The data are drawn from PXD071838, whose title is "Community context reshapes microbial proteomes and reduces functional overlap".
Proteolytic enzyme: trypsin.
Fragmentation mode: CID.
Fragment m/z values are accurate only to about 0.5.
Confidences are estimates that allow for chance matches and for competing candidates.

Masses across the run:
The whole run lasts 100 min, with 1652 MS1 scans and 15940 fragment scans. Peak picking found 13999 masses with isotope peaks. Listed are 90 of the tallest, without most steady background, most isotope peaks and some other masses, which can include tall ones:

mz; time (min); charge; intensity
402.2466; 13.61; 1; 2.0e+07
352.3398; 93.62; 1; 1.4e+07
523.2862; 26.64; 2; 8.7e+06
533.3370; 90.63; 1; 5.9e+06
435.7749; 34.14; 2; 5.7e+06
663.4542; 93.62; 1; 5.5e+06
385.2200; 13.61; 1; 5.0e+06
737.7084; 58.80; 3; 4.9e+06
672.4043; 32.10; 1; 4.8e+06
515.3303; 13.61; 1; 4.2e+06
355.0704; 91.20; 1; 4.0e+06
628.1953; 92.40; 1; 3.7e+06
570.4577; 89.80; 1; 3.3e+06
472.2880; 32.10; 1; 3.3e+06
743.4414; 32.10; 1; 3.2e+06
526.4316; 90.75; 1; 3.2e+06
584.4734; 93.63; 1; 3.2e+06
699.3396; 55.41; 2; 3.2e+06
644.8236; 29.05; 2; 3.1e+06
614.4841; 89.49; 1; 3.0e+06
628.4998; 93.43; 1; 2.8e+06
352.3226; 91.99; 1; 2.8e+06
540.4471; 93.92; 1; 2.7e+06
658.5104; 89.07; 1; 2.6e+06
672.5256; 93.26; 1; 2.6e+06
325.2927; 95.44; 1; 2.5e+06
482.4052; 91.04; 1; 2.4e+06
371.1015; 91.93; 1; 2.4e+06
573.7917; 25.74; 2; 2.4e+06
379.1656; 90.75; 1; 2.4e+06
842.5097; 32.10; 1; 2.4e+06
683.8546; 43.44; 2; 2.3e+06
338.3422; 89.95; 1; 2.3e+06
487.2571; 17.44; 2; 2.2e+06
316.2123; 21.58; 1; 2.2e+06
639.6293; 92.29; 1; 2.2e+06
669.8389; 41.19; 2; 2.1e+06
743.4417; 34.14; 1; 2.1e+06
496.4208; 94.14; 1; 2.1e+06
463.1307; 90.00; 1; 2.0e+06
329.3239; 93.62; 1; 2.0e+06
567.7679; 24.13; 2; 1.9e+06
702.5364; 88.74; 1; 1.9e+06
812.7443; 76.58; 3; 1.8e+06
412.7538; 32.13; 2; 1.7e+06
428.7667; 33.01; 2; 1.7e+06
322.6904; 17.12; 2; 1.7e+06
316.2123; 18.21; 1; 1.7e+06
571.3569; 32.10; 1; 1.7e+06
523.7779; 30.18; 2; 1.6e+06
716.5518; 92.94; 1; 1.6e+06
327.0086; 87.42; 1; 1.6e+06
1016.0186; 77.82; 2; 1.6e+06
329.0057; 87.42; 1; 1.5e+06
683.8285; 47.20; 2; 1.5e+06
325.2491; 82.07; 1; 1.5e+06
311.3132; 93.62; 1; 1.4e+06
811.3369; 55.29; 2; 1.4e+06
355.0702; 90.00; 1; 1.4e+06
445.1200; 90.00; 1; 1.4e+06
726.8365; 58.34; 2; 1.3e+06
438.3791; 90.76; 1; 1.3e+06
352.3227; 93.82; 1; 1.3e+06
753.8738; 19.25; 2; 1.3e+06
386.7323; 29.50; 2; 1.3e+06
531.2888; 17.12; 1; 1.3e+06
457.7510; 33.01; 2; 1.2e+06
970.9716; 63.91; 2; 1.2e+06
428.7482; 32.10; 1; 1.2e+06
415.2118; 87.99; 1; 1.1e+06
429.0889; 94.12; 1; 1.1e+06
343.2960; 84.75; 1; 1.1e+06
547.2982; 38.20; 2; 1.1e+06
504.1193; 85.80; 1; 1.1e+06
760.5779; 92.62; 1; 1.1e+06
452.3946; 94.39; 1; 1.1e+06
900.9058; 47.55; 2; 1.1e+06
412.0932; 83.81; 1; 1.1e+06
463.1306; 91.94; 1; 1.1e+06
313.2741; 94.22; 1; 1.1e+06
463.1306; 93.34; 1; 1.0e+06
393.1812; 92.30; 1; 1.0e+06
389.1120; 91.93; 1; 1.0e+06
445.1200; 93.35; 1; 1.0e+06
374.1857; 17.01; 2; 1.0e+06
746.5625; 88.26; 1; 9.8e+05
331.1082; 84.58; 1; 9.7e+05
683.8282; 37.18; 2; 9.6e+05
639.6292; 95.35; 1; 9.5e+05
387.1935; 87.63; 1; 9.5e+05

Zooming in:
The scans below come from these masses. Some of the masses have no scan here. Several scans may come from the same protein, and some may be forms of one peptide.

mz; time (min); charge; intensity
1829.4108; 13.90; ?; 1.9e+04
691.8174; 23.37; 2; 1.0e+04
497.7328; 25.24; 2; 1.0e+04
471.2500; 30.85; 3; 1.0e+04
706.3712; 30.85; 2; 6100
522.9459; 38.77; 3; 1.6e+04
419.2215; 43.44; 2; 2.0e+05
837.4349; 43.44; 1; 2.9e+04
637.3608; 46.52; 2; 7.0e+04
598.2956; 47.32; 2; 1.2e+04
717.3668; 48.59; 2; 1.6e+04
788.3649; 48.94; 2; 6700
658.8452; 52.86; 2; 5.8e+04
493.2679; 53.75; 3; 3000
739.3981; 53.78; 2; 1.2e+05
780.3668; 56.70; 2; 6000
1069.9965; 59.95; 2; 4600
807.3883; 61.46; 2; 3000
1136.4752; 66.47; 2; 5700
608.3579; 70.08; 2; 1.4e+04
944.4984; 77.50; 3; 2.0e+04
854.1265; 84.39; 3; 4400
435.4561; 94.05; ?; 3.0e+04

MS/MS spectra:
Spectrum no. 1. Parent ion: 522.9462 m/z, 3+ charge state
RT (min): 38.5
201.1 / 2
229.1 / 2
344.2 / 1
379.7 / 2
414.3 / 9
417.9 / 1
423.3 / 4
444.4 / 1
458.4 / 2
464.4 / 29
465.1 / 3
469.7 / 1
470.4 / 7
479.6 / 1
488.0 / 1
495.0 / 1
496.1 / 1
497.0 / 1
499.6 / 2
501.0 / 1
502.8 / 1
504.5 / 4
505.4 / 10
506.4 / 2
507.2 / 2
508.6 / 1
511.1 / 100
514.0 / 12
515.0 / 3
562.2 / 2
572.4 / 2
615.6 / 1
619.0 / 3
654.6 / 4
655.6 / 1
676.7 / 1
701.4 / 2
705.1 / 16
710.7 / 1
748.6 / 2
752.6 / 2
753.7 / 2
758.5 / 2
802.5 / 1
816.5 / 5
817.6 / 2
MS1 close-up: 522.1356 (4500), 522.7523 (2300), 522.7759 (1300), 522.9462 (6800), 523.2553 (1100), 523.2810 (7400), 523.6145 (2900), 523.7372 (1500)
Proposed sequence: ASTANAIHNAGDLLAK, probability 90%
From: PTS system, fructose-specific IIC component (SAMN02745229_00588, A0A1M5TQ28, Butyrivibrio fibrisolvens)
Assigned peaks: 201.1 y2-NH3, 464.4 y14-H2O³⁺, 654.6 y13²⁺, 705.1 y14²⁺

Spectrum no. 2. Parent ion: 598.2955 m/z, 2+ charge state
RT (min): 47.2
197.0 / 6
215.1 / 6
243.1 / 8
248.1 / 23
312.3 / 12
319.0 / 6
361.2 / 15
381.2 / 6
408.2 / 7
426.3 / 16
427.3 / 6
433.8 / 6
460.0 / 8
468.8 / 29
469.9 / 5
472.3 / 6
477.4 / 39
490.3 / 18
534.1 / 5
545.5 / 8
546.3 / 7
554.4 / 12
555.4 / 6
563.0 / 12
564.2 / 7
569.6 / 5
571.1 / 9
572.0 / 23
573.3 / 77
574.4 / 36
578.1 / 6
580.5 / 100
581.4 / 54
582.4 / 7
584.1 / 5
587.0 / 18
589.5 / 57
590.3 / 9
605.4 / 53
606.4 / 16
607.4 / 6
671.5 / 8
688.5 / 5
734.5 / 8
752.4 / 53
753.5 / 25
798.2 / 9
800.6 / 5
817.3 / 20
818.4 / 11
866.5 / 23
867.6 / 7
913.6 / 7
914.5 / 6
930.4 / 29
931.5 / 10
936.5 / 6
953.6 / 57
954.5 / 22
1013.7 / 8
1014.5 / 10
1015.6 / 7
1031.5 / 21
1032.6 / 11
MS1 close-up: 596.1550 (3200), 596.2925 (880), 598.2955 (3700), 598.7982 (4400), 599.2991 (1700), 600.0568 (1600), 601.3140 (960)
Proposed sequence: ELSNFDEITK, probability 99%
From: Asparagine--tRNA ligase (asnS, A0A1M6A1A2, Butyrivibrio fibrisolvens)
Assigned peaks: 215.1 a2, 243.1 b2, 248.1 y2, 312.3 b3-H2O, 361.2 y3, 426.3 b4-H2O, 433.8 y7²⁺, 472.3 y4-H2O, 477.4 y8²⁺, 490.3 y4, 573.3 b5-H2O, 574.4 b5-H2O M+1, 589.5 prec-H2O²⁺, 605.4 y5, 606.4 y5 M+1, 688.5 b6-H2O, 752.4 y6, 753.5 y6 M+1, 817.3 b7-H2O, 818.4 b7-H2O M+1, 866.5 y7, 867.6 y7 M+1, 930.4 b8-H2O, 931.5 b8-H2O M+1, 936.5 y8-NH3, 953.6 y8, 954.5 y8 M+1, 1031.5 b9-H2O, 1032.6 b9-H2O M+1

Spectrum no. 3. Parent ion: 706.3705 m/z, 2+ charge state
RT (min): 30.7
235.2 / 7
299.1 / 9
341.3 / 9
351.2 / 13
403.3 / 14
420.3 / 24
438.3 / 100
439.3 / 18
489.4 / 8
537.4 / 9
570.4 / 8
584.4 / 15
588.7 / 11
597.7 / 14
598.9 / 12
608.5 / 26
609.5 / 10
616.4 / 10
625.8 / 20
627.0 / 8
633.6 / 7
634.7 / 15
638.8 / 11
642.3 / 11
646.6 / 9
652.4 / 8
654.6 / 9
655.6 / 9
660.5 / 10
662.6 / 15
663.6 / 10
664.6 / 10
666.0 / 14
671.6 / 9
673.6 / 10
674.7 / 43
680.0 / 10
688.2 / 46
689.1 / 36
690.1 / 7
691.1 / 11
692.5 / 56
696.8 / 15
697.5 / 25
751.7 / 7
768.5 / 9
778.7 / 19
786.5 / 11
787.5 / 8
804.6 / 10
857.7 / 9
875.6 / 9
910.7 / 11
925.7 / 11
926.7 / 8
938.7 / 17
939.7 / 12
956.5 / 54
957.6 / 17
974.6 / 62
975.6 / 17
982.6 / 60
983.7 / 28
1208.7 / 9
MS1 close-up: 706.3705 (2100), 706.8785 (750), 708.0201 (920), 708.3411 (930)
Proposed sequence: GSTAIGM[+15.9949]GIAVPHGK, probability 99%
From: PTS system, fructose-specific IIC component (SAMN02745229_00588, A0A1M5TQ28, Butyrivibrio fibrisolvens)
Assigned peaks: 341.3 y3, 420.3 y4-H2O, 438.3 y4, 439.3 y4 M+1, 537.4 y5, 608.5 y6, 609.5 y6 M+1, 616.4 b7-H2O, 633.6 b14²⁺, 634.7 y13²⁺, 697.5 prec-H2O²⁺, 786.5 b9-H2O, 804.6 b9, 875.6 b10, 925.7 y9, 926.7 y9 M+1, 956.5 b11-H2O, 957.6 b11-H2O M+1, 974.6 b11, 975.6 b11 M+1, 982.6 y10, 983.7 y10 M+1, 1208.7 b13

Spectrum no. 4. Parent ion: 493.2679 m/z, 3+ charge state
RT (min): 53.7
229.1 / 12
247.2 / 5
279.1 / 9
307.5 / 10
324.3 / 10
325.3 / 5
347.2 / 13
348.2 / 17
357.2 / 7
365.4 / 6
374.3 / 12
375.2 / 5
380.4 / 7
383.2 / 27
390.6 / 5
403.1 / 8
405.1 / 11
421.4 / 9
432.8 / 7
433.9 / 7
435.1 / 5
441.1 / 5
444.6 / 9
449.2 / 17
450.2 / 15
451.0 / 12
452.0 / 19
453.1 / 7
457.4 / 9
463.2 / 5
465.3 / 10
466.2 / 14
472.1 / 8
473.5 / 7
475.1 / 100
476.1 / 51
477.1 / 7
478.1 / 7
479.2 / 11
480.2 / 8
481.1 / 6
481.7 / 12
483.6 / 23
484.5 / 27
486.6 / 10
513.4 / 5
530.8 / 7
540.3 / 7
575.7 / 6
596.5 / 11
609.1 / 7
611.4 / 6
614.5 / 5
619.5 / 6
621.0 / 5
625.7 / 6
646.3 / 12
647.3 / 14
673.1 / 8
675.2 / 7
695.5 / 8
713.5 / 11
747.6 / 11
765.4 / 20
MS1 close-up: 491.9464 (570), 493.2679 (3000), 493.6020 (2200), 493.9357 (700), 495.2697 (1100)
Proposed sequence: AGLSAITVPSGVDYK, probability 90%
From: PTS system, fructose-specific IIC component (SAMN02745229_00588, A0A1M5TQ28, Butyrivibrio fibrisolvens)
Assigned peaks: 383.2 y7²⁺, 432.8 y8²⁺, 483.6 y9²⁺, 513.4 b6, 614.5 b7, 713.5 b8, 765.4 y7

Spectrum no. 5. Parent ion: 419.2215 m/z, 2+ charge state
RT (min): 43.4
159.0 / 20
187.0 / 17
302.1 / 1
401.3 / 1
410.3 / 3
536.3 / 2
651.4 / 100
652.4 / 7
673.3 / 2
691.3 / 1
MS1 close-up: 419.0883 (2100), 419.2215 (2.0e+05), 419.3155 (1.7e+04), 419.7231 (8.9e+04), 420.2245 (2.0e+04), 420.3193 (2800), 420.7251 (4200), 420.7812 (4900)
Proposed sequence: SVDEFLK, probability 98%
From: PTS system, fructose-specific IIC component (SAMN02745229_00588, A0A1M5TQ28, Butyrivibrio fibrisolvens)
Assigned peaks: 159.0 a2, 187.0 b2, 302.1 b3, 410.3 prec-H2O²⁺, 536.3 y4, 651.4 y5, 652.4 y5 M+1, 673.3 b6-H2O, 691.3 b6

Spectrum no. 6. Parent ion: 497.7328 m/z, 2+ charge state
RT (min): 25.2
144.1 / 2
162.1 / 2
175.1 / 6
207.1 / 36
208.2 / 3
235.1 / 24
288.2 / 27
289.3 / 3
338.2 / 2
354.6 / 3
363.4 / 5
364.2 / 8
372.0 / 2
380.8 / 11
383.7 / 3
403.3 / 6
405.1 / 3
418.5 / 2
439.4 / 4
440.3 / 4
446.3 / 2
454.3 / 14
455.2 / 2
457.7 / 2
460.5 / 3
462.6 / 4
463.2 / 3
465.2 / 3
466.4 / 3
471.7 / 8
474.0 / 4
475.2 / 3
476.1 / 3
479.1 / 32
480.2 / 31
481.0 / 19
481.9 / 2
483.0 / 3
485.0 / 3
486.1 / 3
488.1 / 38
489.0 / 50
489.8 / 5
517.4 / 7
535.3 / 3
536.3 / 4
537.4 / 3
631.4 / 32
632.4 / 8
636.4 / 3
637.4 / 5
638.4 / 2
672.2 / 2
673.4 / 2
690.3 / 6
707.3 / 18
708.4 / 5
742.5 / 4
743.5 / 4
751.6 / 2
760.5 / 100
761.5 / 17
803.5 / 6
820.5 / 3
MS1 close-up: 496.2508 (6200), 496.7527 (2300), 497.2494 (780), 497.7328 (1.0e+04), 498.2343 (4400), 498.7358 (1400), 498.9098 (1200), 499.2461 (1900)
Proposed sequence: SFENNDIR, probability 99%
From: Phosphate:Na+ symporter (SAMN02745229_03229, A0A1M6BVN1, Butyrivibrio fibrisolvens)
Assigned peaks: 175.1 y1, 207.1 a2, 235.1 b2, 288.2 y2, 364.2 b3, 380.8 y6²⁺, 403.3 y3, 454.3 y7²⁺, 489.0 prec-H2O²⁺, 517.4 y4, 631.4 y5, 632.4 y5 M+1, 690.3 b6-NH3, 707.3 b6, 708.4 b6 M+1, 742.5 y6-H2O, 760.5 y6, 761.5 y6 M+1, 820.5 b7

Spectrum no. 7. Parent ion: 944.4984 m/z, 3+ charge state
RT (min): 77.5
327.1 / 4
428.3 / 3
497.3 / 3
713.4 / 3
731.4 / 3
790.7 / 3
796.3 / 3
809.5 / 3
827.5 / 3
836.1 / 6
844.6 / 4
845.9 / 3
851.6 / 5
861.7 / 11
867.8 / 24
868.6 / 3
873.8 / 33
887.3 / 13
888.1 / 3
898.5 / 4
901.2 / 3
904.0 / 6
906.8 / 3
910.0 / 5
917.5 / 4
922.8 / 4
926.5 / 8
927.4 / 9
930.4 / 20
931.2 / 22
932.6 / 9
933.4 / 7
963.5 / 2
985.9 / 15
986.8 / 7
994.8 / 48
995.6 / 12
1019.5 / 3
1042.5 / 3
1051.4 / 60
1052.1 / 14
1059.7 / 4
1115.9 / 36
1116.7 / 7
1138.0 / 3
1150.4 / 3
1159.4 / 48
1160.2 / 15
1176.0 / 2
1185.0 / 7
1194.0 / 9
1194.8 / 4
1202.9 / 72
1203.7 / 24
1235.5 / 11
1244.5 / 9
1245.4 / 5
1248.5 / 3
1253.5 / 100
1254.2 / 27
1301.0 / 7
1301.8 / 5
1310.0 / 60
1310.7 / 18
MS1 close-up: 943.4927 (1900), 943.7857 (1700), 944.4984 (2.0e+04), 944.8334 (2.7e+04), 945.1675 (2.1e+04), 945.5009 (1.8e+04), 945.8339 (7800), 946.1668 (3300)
Proposed sequence: NVLTSSEIQSADIIILAVDKNVEM[+15.9949]GR, probability 90%
From: PTS system, fructose-specific IIC component (SAMN02745229_00588, A0A1M5TQ28, Butyrivibrio fibrisolvens)
Assigned peaks: 327.1 b3, 428.3 b4, 497.3 b5-H2O, 713.4 b7-H2O, 731.4 b7, 827.5 b8-NH3, 844.6 b8, 851.6 y15²⁺, 873.8 y24³⁺, 887.3 y16²⁺, 930.4 y17²⁺, 985.9 y18-H2O²⁺ or y18-NH3²⁺, 994.8 y18²⁺, 1051.4 y19²⁺, 1059.7 b10, 1115.9 y20²⁺, 1159.4 y21²⁺, 1194.0 y22-H2O²⁺ or y22-NH3²⁺, 1202.9 y22²⁺, 1244.5 y23-H2O²⁺ or y23-NH3²⁺, 1253.5 y23²⁺, 1310.0 y24²⁺

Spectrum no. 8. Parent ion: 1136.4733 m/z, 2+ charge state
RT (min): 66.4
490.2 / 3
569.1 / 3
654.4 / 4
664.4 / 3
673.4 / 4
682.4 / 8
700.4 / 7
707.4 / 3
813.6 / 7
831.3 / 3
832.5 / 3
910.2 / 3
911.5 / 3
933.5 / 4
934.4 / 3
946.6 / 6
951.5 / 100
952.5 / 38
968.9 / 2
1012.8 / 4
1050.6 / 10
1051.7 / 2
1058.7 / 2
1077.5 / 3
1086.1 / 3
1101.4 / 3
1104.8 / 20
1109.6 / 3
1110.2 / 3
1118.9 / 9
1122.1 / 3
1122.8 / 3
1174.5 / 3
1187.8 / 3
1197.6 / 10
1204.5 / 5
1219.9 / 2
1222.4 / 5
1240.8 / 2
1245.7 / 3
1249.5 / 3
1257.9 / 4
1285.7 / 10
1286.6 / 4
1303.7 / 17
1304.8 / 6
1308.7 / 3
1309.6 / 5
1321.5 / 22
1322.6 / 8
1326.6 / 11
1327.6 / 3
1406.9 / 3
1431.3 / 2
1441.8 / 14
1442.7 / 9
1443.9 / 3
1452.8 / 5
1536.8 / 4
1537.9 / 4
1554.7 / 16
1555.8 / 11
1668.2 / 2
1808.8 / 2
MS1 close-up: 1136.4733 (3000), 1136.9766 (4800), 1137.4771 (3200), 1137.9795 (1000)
Proposed sequence: ETGDDSILDEM[+15.9949]VPFDNDESK, probability 90%
From: Cellobiose phosphorylase (SAMN02745229_03501, A0A1M6DC32, Butyrivibrio fibrisolvens)
Assigned peaks: 490.2 a5, 700.4 b7-H2O, 707.4 y6, 813.6 b8-H2O, 831.3 b8, 933.5 y8-H2O, 946.6 b9, 951.5 y8, 952.5 y8 M+1, 1050.6 y9, 1051.7 y9 M+1, 1197.6 y10, 1204.5 b11-H2O, 1222.4 b11, 1303.7 b12-H2O, 1304.8 b12-H2O M+1, 1308.7 y11-H2O, 1309.6 y11-NH3, 1321.5 b12, 1322.6 b12 M+1, 1326.6 y11, 1327.6 y11 M+1, 1441.8 y12, 1442.7 y12 M+1, 1536.8 y13-H2O, 1537.9 y13-H2O M+1, 1554.7 y13, 1555.8 y13 M+1

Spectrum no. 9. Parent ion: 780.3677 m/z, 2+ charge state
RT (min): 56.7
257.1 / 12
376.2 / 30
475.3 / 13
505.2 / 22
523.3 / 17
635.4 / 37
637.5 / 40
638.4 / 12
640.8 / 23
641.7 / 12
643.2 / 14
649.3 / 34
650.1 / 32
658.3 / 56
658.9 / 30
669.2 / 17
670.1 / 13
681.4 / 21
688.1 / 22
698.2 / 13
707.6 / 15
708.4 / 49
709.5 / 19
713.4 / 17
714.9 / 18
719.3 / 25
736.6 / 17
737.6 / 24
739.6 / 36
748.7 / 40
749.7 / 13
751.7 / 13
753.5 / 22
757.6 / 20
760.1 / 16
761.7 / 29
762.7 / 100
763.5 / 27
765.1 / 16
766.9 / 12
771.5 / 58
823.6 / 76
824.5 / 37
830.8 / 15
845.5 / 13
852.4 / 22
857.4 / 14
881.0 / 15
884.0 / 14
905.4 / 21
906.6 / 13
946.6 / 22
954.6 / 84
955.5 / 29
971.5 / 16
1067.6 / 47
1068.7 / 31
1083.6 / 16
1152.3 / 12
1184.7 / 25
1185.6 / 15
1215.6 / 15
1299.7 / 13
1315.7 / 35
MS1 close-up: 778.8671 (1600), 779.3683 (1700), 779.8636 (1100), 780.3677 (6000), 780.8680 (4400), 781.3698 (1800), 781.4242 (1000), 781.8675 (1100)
Proposed sequence: LMTM[+15.9949]LMDANFTQK, probability 90%; else LM[+15.9949]TMLMDANFTQK, probability 5%
From: PTS system, fructose-specific IIC component (SAMN02745229_00588, A0A1M5TQ28, Butyrivibrio fibrisolvens)
Assigned peaks for the first candidate: 475.3 b4-H2O, 523.3 y4, 637.5 y5, 638.4 y5 M+1, 658.3 y11²⁺, 708.4 y6, 709.5 y6 M+1, 737.6 b6, 771.5 prec-H2O²⁺, 823.6 y7, 824.5 y7 M+1, 852.4 b7, 905.4 b8-H2O, 906.6 b8-H2O M+1, 954.6 y8, 955.5 y8 M+1, 1067.6 y9, 1068.7 y9 M+1, 1184.7 b10, 1185.6 b10 M+1, 1315.7 y11

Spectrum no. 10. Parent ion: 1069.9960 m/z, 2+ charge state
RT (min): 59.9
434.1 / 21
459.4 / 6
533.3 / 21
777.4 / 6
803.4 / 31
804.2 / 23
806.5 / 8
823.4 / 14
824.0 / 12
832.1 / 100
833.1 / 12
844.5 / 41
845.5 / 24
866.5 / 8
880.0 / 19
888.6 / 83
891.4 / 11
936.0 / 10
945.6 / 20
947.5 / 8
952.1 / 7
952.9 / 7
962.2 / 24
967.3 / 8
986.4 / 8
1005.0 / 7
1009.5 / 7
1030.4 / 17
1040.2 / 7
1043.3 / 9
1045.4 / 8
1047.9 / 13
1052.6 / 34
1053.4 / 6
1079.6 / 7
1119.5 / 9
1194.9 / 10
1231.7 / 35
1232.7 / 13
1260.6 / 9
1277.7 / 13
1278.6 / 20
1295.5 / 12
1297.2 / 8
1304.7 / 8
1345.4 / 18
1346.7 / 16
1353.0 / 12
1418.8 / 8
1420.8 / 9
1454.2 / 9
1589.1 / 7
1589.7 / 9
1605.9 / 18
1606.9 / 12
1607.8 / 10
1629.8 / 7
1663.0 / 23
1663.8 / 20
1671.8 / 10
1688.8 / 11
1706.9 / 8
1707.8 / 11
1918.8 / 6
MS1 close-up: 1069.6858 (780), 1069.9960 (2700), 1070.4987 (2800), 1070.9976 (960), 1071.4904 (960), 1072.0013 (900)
Proposed sequence: ESFLGPYNGNDTPDVVTEGK, probability 99%
From: Cellobiose phosphorylase (SAMN02745229_03501, A0A1M6DC32, Butyrivibrio fibrisolvens)
Assigned peaks: 434.1 y4, 459.4 b4-H2O, 533.3 y5, 777.4 b7-NH3, 803.4 y15²⁺, 832.1 y16²⁺, 844.5 y8, 845.5 y8 M+1, 888.6 y17²⁺, 891.4 b8-NH3, 945.6 y9, 947.5 b9-H2O, 962.2 y18²⁺, 1079.6 b10, 1231.7 y12, 1232.7 y12 M+1, 1277.7 b12-H2O, 1278.6 b12-NH3, 1295.5 b12, 1345.4 y13, 1589.7 b15-NH3, 1605.9 y15, 1663.0 y16, 1688.8 b16-NH3, 1918.8 b18-NH3

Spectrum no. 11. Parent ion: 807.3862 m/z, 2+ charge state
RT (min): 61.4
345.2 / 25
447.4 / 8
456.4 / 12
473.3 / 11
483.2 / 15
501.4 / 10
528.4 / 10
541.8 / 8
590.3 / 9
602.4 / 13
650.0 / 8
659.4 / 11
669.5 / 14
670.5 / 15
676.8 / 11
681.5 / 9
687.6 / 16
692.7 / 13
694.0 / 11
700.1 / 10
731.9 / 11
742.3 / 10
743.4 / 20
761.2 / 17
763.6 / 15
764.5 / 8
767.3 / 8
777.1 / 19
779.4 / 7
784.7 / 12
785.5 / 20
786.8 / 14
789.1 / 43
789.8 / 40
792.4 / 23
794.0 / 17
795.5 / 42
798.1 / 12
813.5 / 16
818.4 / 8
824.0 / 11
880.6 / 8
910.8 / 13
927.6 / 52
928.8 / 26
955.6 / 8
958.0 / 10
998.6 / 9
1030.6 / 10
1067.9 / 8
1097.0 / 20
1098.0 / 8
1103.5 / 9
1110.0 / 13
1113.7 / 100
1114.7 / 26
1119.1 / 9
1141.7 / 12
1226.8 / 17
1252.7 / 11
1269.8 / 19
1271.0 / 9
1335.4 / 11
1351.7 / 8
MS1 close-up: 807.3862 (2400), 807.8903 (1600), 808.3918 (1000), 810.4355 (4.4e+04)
Proposed sequence: DGNTIWNPGWQPTK, probability 99%
From: Cellobiose phosphorylase (SAMN02745229_03501, A0A1M6DC32, Butyrivibrio fibrisolvens)
Assigned peaks: 345.2 y3, 456.4 y4-NH3, 473.3 y4 or a5, 501.4 b5, 659.4 y5 or a6, 669.5 b6-H2O, 670.5 b6-NH3, 813.5 y7, 880.6 b8-H2O, 927.6 y8, 928.8 y8 M+1, 955.6 b9, 1113.7 y9, 1114.7 y9 M+1, 1141.7 b10, 1226.8 y10, 1252.7 b11-NH3, 1269.8 b11

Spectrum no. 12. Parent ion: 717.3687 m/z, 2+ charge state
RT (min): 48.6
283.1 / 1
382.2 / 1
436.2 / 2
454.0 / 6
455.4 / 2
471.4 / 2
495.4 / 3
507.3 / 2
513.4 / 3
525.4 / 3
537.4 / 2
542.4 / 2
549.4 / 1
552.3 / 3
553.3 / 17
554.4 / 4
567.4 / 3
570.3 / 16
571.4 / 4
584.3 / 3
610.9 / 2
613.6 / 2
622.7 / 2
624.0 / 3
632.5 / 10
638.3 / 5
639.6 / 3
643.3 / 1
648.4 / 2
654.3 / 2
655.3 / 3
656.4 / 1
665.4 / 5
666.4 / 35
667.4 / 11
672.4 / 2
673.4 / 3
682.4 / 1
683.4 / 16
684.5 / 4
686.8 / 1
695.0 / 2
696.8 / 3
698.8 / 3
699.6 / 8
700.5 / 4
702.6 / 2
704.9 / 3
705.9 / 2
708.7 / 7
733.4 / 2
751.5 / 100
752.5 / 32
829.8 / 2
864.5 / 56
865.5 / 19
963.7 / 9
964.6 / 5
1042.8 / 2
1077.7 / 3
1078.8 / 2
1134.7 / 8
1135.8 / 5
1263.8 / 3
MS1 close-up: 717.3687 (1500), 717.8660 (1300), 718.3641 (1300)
Proposed sequence: AVEGNVIPFDSSAK, probability 99%
From: Cellobiose phosphorylase (SAMN02745229_03501, A0A1M6DC32, Butyrivibrio fibrisolvens)
Assigned peaks: 471.4 b5, 507.3 y5, 552.3 b6-H2O, 553.3 b6-NH3, 554.4 b6-NH3 M+1, 570.3 b6, 571.4 b6 M+1, 632.5 y12²⁺, 665.4 b7-H2O, 666.4 b7-NH3, 667.4 b7-NH3 M+1, 683.4 b7, 684.5 b7 M+1, 733.4 y7-H2O, 751.5 y7, 752.5 y7 M+1, 864.5 y8, 865.5 y8 M+1, 963.7 y9, 964.6 y9 M+1, 1077.7 y10, 1078.8 y10 M+1, 1134.7 y11, 1135.8 y11 M+1, 1263.8 y12

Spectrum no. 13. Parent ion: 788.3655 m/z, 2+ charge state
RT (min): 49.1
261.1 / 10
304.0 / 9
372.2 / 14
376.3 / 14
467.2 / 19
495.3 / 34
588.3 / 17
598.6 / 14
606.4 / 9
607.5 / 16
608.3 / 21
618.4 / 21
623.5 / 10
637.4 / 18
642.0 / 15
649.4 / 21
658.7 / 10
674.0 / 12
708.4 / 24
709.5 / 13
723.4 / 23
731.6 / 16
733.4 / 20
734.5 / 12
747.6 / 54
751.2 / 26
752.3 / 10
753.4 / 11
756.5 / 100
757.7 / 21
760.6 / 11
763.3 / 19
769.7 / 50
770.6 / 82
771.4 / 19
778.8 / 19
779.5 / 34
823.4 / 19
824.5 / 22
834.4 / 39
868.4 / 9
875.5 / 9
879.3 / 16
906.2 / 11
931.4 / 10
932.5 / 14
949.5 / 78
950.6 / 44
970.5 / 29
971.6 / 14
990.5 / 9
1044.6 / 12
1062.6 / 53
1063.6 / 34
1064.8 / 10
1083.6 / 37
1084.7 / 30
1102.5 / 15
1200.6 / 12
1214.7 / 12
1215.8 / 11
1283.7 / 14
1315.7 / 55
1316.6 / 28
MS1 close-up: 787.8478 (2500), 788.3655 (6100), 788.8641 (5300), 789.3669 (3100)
Against scan 9, the neutral mass is about 16.00 Da heavier. Recurring here: that scan's y5, y6, y7 and y11. Shifted by that mass: that scan's b6 to 753.4, b7 to 868.4, b10 to 1200.6, y8 to 970.5, y9 to 1083.6.
Proposed sequence: LM[+15.9949]TMLM[+15.9949]DANFTQK, probability 99%
From: PTS system, fructose-specific IIC component (SAMN02745229_00588, A0A1M5TQ28, Butyrivibrio fibrisolvens)
Assigned peaks: 261.1 b2, 376.3 y3, 588.3 b5-H2O, 606.4 b5, 637.4 y5, 708.4 y6, 709.5 y6 M+1, 753.4 b6, 779.5 prec-H2O²⁺, 823.4 y7, 868.4 b7, 970.5 y8, 971.6 y8 M+1, 1083.6 y9, 1084.7 y9 M+1, 1200.6 b10, 1214.7 y10, 1215.8 y10 M+1, 1315.7 y11, 1316.6 y11 M+1

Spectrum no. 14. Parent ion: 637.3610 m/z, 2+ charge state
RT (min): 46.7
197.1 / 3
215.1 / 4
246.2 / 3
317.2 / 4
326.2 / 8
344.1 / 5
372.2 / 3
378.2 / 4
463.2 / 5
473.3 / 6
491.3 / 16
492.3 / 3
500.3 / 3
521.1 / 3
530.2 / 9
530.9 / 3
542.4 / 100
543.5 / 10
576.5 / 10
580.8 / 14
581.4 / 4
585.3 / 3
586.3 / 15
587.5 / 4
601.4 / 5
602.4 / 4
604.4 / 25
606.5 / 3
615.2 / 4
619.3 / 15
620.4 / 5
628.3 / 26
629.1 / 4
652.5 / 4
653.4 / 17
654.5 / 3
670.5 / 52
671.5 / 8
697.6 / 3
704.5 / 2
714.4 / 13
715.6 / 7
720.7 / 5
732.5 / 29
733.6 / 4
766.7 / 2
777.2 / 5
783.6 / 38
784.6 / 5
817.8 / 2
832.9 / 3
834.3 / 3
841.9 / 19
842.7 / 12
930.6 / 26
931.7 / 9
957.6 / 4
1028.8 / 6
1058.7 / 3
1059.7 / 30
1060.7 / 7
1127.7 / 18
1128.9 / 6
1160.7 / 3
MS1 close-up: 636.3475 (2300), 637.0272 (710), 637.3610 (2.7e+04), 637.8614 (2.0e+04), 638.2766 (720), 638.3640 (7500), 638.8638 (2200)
Proposed sequence: ITEFLQPQAVK, probability 99%
From: PTS system, fructose-specific IIC component (SAMN02745229_00588, A0A1M5TQ28, Butyrivibrio fibrisolvens)
Assigned peaks: 197.1 b2-H2O, 215.1 b2, 246.2 y2, 317.2 y3, 326.2 b3-H2O, 344.1 b3, 463.2 a4, 473.3 b4-H2O, 491.3 b4, 492.3 b4 M+1, 530.2 y9²⁺, 542.4 y5, 543.5 y5 M+1, 580.8 y10²⁺, 604.4 b5, 628.3 prec-H2O²⁺, 653.4 y6-NH3, 654.5 y6-NH3 M+1, 670.5 y6, 671.5 y6 M+1, 704.5 a6, 714.4 b6-H2O, 732.5 b6, 733.6 b6 M+1, 783.6 y7, 784.6 y7 M+1, 930.6 y8, 931.7 y8 M+1, 957.6 b8, 1059.7 y9, 1060.7 y9 M+1, 1127.7 b10, 1128.9 b10 M+1, 1160.7 y10

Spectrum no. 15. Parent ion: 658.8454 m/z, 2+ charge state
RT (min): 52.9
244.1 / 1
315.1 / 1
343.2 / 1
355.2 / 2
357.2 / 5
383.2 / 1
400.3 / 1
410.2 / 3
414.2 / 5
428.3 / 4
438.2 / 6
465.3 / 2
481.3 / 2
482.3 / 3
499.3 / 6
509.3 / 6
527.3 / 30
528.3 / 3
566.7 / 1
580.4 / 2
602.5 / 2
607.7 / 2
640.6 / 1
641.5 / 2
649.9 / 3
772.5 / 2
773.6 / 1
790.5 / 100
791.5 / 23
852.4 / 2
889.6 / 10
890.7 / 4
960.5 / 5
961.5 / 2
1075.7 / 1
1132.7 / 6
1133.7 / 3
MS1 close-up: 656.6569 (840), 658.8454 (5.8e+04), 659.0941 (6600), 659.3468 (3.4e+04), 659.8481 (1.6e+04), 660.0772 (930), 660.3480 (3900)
Proposed sequence: LAGDAVPLDGFNK, probability 99%
From: PTS system, fructose-specific IIC component (SAMN02745229_00588, A0A1M5TQ28, Butyrivibrio fibrisolvens)
Assigned peaks: 357.2 b4, 410.2 b5-H2O, 428.3 b5, 465.3 y4, 499.3 a6, 509.3 b6-H2O, 527.3 b6, 528.3 b6 M+1, 580.4 y5, 649.9 prec-H2O²⁺, 772.5 y7-H2O, 790.5 y7, 791.5 y7 M+1, 852.4 b9, 889.6 y8, 890.7 y8 M+1, 960.5 y9, 961.5 y9 M+1, 1132.7 y11, 1133.7 y11 M+1

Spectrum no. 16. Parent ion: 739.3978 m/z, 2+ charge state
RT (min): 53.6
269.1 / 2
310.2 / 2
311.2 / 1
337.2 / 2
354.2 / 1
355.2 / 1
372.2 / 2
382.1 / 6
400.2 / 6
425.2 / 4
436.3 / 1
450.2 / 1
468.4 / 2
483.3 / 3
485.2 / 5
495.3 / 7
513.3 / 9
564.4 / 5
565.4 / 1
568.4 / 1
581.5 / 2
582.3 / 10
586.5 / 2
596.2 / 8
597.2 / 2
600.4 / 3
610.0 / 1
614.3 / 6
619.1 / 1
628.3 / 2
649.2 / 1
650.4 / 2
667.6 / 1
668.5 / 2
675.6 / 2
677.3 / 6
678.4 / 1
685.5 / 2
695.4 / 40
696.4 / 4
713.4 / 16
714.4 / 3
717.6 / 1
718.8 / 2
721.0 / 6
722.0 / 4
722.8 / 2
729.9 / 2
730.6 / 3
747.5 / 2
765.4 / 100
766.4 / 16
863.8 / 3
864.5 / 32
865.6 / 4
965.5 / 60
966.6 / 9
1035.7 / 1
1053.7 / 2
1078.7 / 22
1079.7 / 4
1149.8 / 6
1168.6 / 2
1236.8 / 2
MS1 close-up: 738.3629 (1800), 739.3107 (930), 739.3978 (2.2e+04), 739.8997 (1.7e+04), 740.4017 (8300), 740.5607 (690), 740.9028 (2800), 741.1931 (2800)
Same neutral mass as scan 4, at another charge and at about the same time. Recurring here: that scan's b6, b7, b8, y7 and y9²⁺.
Proposed sequence: AGLSAITVPSGVDYK, probability 99%
From: PTS system, fructose-specific IIC component (SAMN02745229_00588, A0A1M5TQ28, Butyrivibrio fibrisolvens)
Assigned peaks: 310.2 y2, 372.2 a5, 382.1 b5-H2O, 400.2 b5, 425.2 y3, 483.3 y9²⁺, 485.2 a6, 495.3 b6-H2O, 513.3 b6, 564.4 y5-NH3, 565.4 y5-NH3 M+1, 581.5 y5, 596.2 b7-H2O, 597.2 b7-H2O M+1, 614.3 b7, 685.5 a8, 695.4 b8-H2O, 696.4 b8-H2O M+1, 713.4 b8, 714.4 b8 M+1, 730.6 prec-H2O²⁺, 765.4 y7, 766.4 y7 M+1, 864.5 y8, 865.6 y8 M+1, 965.5 y9, 966.6 y9 M+1, 1053.7 b12, 1078.7 y10, 1079.7 y10 M+1, 1149.8 y11, 1168.6 b13, 1236.8 y12

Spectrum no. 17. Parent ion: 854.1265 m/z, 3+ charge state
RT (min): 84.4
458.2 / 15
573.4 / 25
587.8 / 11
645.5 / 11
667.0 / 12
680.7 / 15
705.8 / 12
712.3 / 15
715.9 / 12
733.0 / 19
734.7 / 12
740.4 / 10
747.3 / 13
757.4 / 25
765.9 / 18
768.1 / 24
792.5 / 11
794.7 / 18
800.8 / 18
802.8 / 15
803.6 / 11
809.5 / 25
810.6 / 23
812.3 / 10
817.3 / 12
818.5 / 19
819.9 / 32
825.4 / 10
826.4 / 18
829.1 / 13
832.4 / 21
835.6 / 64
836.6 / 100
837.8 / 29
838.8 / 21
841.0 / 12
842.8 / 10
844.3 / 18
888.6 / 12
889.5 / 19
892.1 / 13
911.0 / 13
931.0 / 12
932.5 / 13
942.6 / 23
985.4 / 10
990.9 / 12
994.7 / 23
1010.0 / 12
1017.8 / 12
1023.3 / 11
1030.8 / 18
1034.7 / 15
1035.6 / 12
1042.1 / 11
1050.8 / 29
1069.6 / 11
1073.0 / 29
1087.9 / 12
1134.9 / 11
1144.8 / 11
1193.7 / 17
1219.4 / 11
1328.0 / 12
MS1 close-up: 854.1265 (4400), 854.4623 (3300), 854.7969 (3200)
Proposed sequence: EISIGDFVLTGGELVAAMIADAIVR, probability 60%
From: tRNA (guanine-N(1)-)-methyltransferase (trmD, A0A1M7NQ60, Xylanibacter ruminicola), if the peptide is right
Assigned peaks: 458.2 y4, 573.4 y5, 757.4 y7, 765.9 b15²⁺, 836.6 b17²⁺, 888.6 y8, 942.6 y9-NH3, 994.7 b20²⁺, 1087.9 b22²⁺, 1193.7 b24²⁺

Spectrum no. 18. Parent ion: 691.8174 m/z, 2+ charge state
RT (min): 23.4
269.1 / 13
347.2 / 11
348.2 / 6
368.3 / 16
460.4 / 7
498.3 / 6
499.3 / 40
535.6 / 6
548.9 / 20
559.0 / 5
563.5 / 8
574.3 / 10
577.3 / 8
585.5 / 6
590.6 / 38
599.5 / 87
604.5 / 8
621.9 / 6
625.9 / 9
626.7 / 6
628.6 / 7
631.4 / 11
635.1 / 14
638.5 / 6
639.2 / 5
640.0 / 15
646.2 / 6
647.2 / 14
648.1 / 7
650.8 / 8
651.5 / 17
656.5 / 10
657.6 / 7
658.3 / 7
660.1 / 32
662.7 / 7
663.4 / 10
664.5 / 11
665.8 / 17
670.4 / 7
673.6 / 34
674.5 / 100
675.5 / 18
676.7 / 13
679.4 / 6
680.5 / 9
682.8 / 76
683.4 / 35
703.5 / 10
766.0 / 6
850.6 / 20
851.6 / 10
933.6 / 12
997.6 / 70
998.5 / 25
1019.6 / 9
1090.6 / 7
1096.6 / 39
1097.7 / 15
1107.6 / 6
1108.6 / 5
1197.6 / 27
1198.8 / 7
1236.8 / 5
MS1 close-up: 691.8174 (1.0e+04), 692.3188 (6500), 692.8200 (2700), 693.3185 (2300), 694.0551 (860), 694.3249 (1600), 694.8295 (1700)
Proposed sequence: NATVM[+15.9949]M[+15.9949]ENLAEK, probability 99%
From: Phosphate:Na+ symporter (SAMN02745229_03229, A0A1M6BVN1, Butyrivibrio fibrisolvens)
Assigned peaks: 269.1 b3-H2O, 347.2 y3, 368.3 b4-H2O, 460.4 y4, 499.3 y8²⁺, 548.9 y9²⁺, 574.3 y5, 590.6 y10-H2O²⁺, 599.5 y10²⁺, 625.9 y11-H2O²⁺, 635.1 y11²⁺, 663.4 b6-NH3, 680.5 b6, 682.8 prec-H2O²⁺, 703.5 y6, 850.6 y7, 851.6 y7 M+1, 997.6 y8, 998.5 y8 M+1, 1019.6 b9-NH3, 1090.6 b10-NH3, 1096.6 y9, 1097.7 y9 M+1, 1107.6 b10, 1108.6 b10 M+1, 1197.6 y10, 1198.8 y10 M+1, 1236.8 b11

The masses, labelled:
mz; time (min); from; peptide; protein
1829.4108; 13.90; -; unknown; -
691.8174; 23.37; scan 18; NATVM[+15.9949]M[+15.9949]ENLAEK; Phosphate:Na+ symporter (A0A1M6BVN1)
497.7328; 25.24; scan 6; SFENNDIR; Phosphate:Na+ symporter (A0A1M6BVN1)
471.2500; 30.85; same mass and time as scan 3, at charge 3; GSTAIGM[+15.9949]GIAVPHGK; PTS system, fructose-specific IIC component (A0A1M5TQ28)
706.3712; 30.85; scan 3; GSTAIGM[+15.9949]GIAVPHGK; PTS system, fructose-specific IIC component (A0A1M5TQ28)
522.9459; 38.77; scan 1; ASTANAIHNAGDLLAK; PTS system, fructose-specific IIC component (A0A1M5TQ28)
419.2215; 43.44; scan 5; SVDEFLK; PTS system, fructose-specific IIC component (A0A1M5TQ28)
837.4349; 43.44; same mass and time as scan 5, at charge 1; SVDEFLK; PTS system, fructose-specific IIC component (A0A1M5TQ28)
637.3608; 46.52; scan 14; ITEFLQPQAVK; PTS system, fructose-specific IIC component (A0A1M5TQ28)
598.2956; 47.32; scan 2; ELSNFDEITK; asnS
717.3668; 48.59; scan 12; AVEGNVIPFDSSAK; Cellobiose phosphorylase (A0A1M6DC32)
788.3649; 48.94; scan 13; LM[+15.9949]TMLM[+15.9949]DANFTQK; PTS system, fructose-specific IIC component (A0A1M5TQ28)
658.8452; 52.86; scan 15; LAGDAVPLDGFNK; PTS system, fructose-specific IIC component (A0A1M5TQ28)
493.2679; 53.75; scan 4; AGLSAITVPSGVDYK; PTS system, fructose-specific IIC component (A0A1M5TQ28)
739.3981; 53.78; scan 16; AGLSAITVPSGVDYK; PTS system, fructose-specific IIC component (A0A1M5TQ28)
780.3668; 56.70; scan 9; LMTM[+15.9949]LMDANFTQK (site uncertain); PTS system, fructose-specific IIC component (A0A1M5TQ28)
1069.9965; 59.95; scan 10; ESFLGPYNGNDTPDVVTEGK; Cellobiose phosphorylase (A0A1M6DC32)
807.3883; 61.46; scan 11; DGNTIWNPGWQPTK; Cellobiose phosphorylase (A0A1M6DC32)
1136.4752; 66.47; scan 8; ETGDDSILDEM[+15.9949]VPFDNDESK; Cellobiose phosphorylase (A0A1M6DC32)
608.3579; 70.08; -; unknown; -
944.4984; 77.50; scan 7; NVLTSSEIQSADIIILAVDKNVEM[+15.9949]GR; PTS system, fructose-specific IIC component (A0A1M5TQ28)
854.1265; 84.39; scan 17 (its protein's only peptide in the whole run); EISIGDFVLTGGELVAAMIADAIVR (uncertain); trmD, if the peptide is right (rests on one peptide)
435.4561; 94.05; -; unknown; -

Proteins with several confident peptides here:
- Scans 1, 3, 4, 5, 7, 9, 13, 14, 15 and 16: 8 peptides of PTS system, fructose-specific IIC component (SAMN02745229_00588, A0A1M5TQ28, Butyrivibrio fibrisolvens). These scans cover residues 3-13, 55-69, 76-90, 120-132, 138-144, 214-239, 248-263 and 404-416 of its 689 residues.
- Scans 6 and 18: 2 peptides of Phosphate:Na+ symporter (SAMN02745229_03229, A0A1M6BVN1, Butyrivibrio fibrisolvens). These scans cover residues 362-373 and 486-493 of its 669 residues.
- Scans 8, 10, 11 and 12: 4 peptides of Cellobiose phosphorylase (SAMN02745229_03501, A0A1M6DC32, Butyrivibrio fibrisolvens). These scans cover residues 76-89, 210-229, 430-449 and 789-802 of its 811 residues.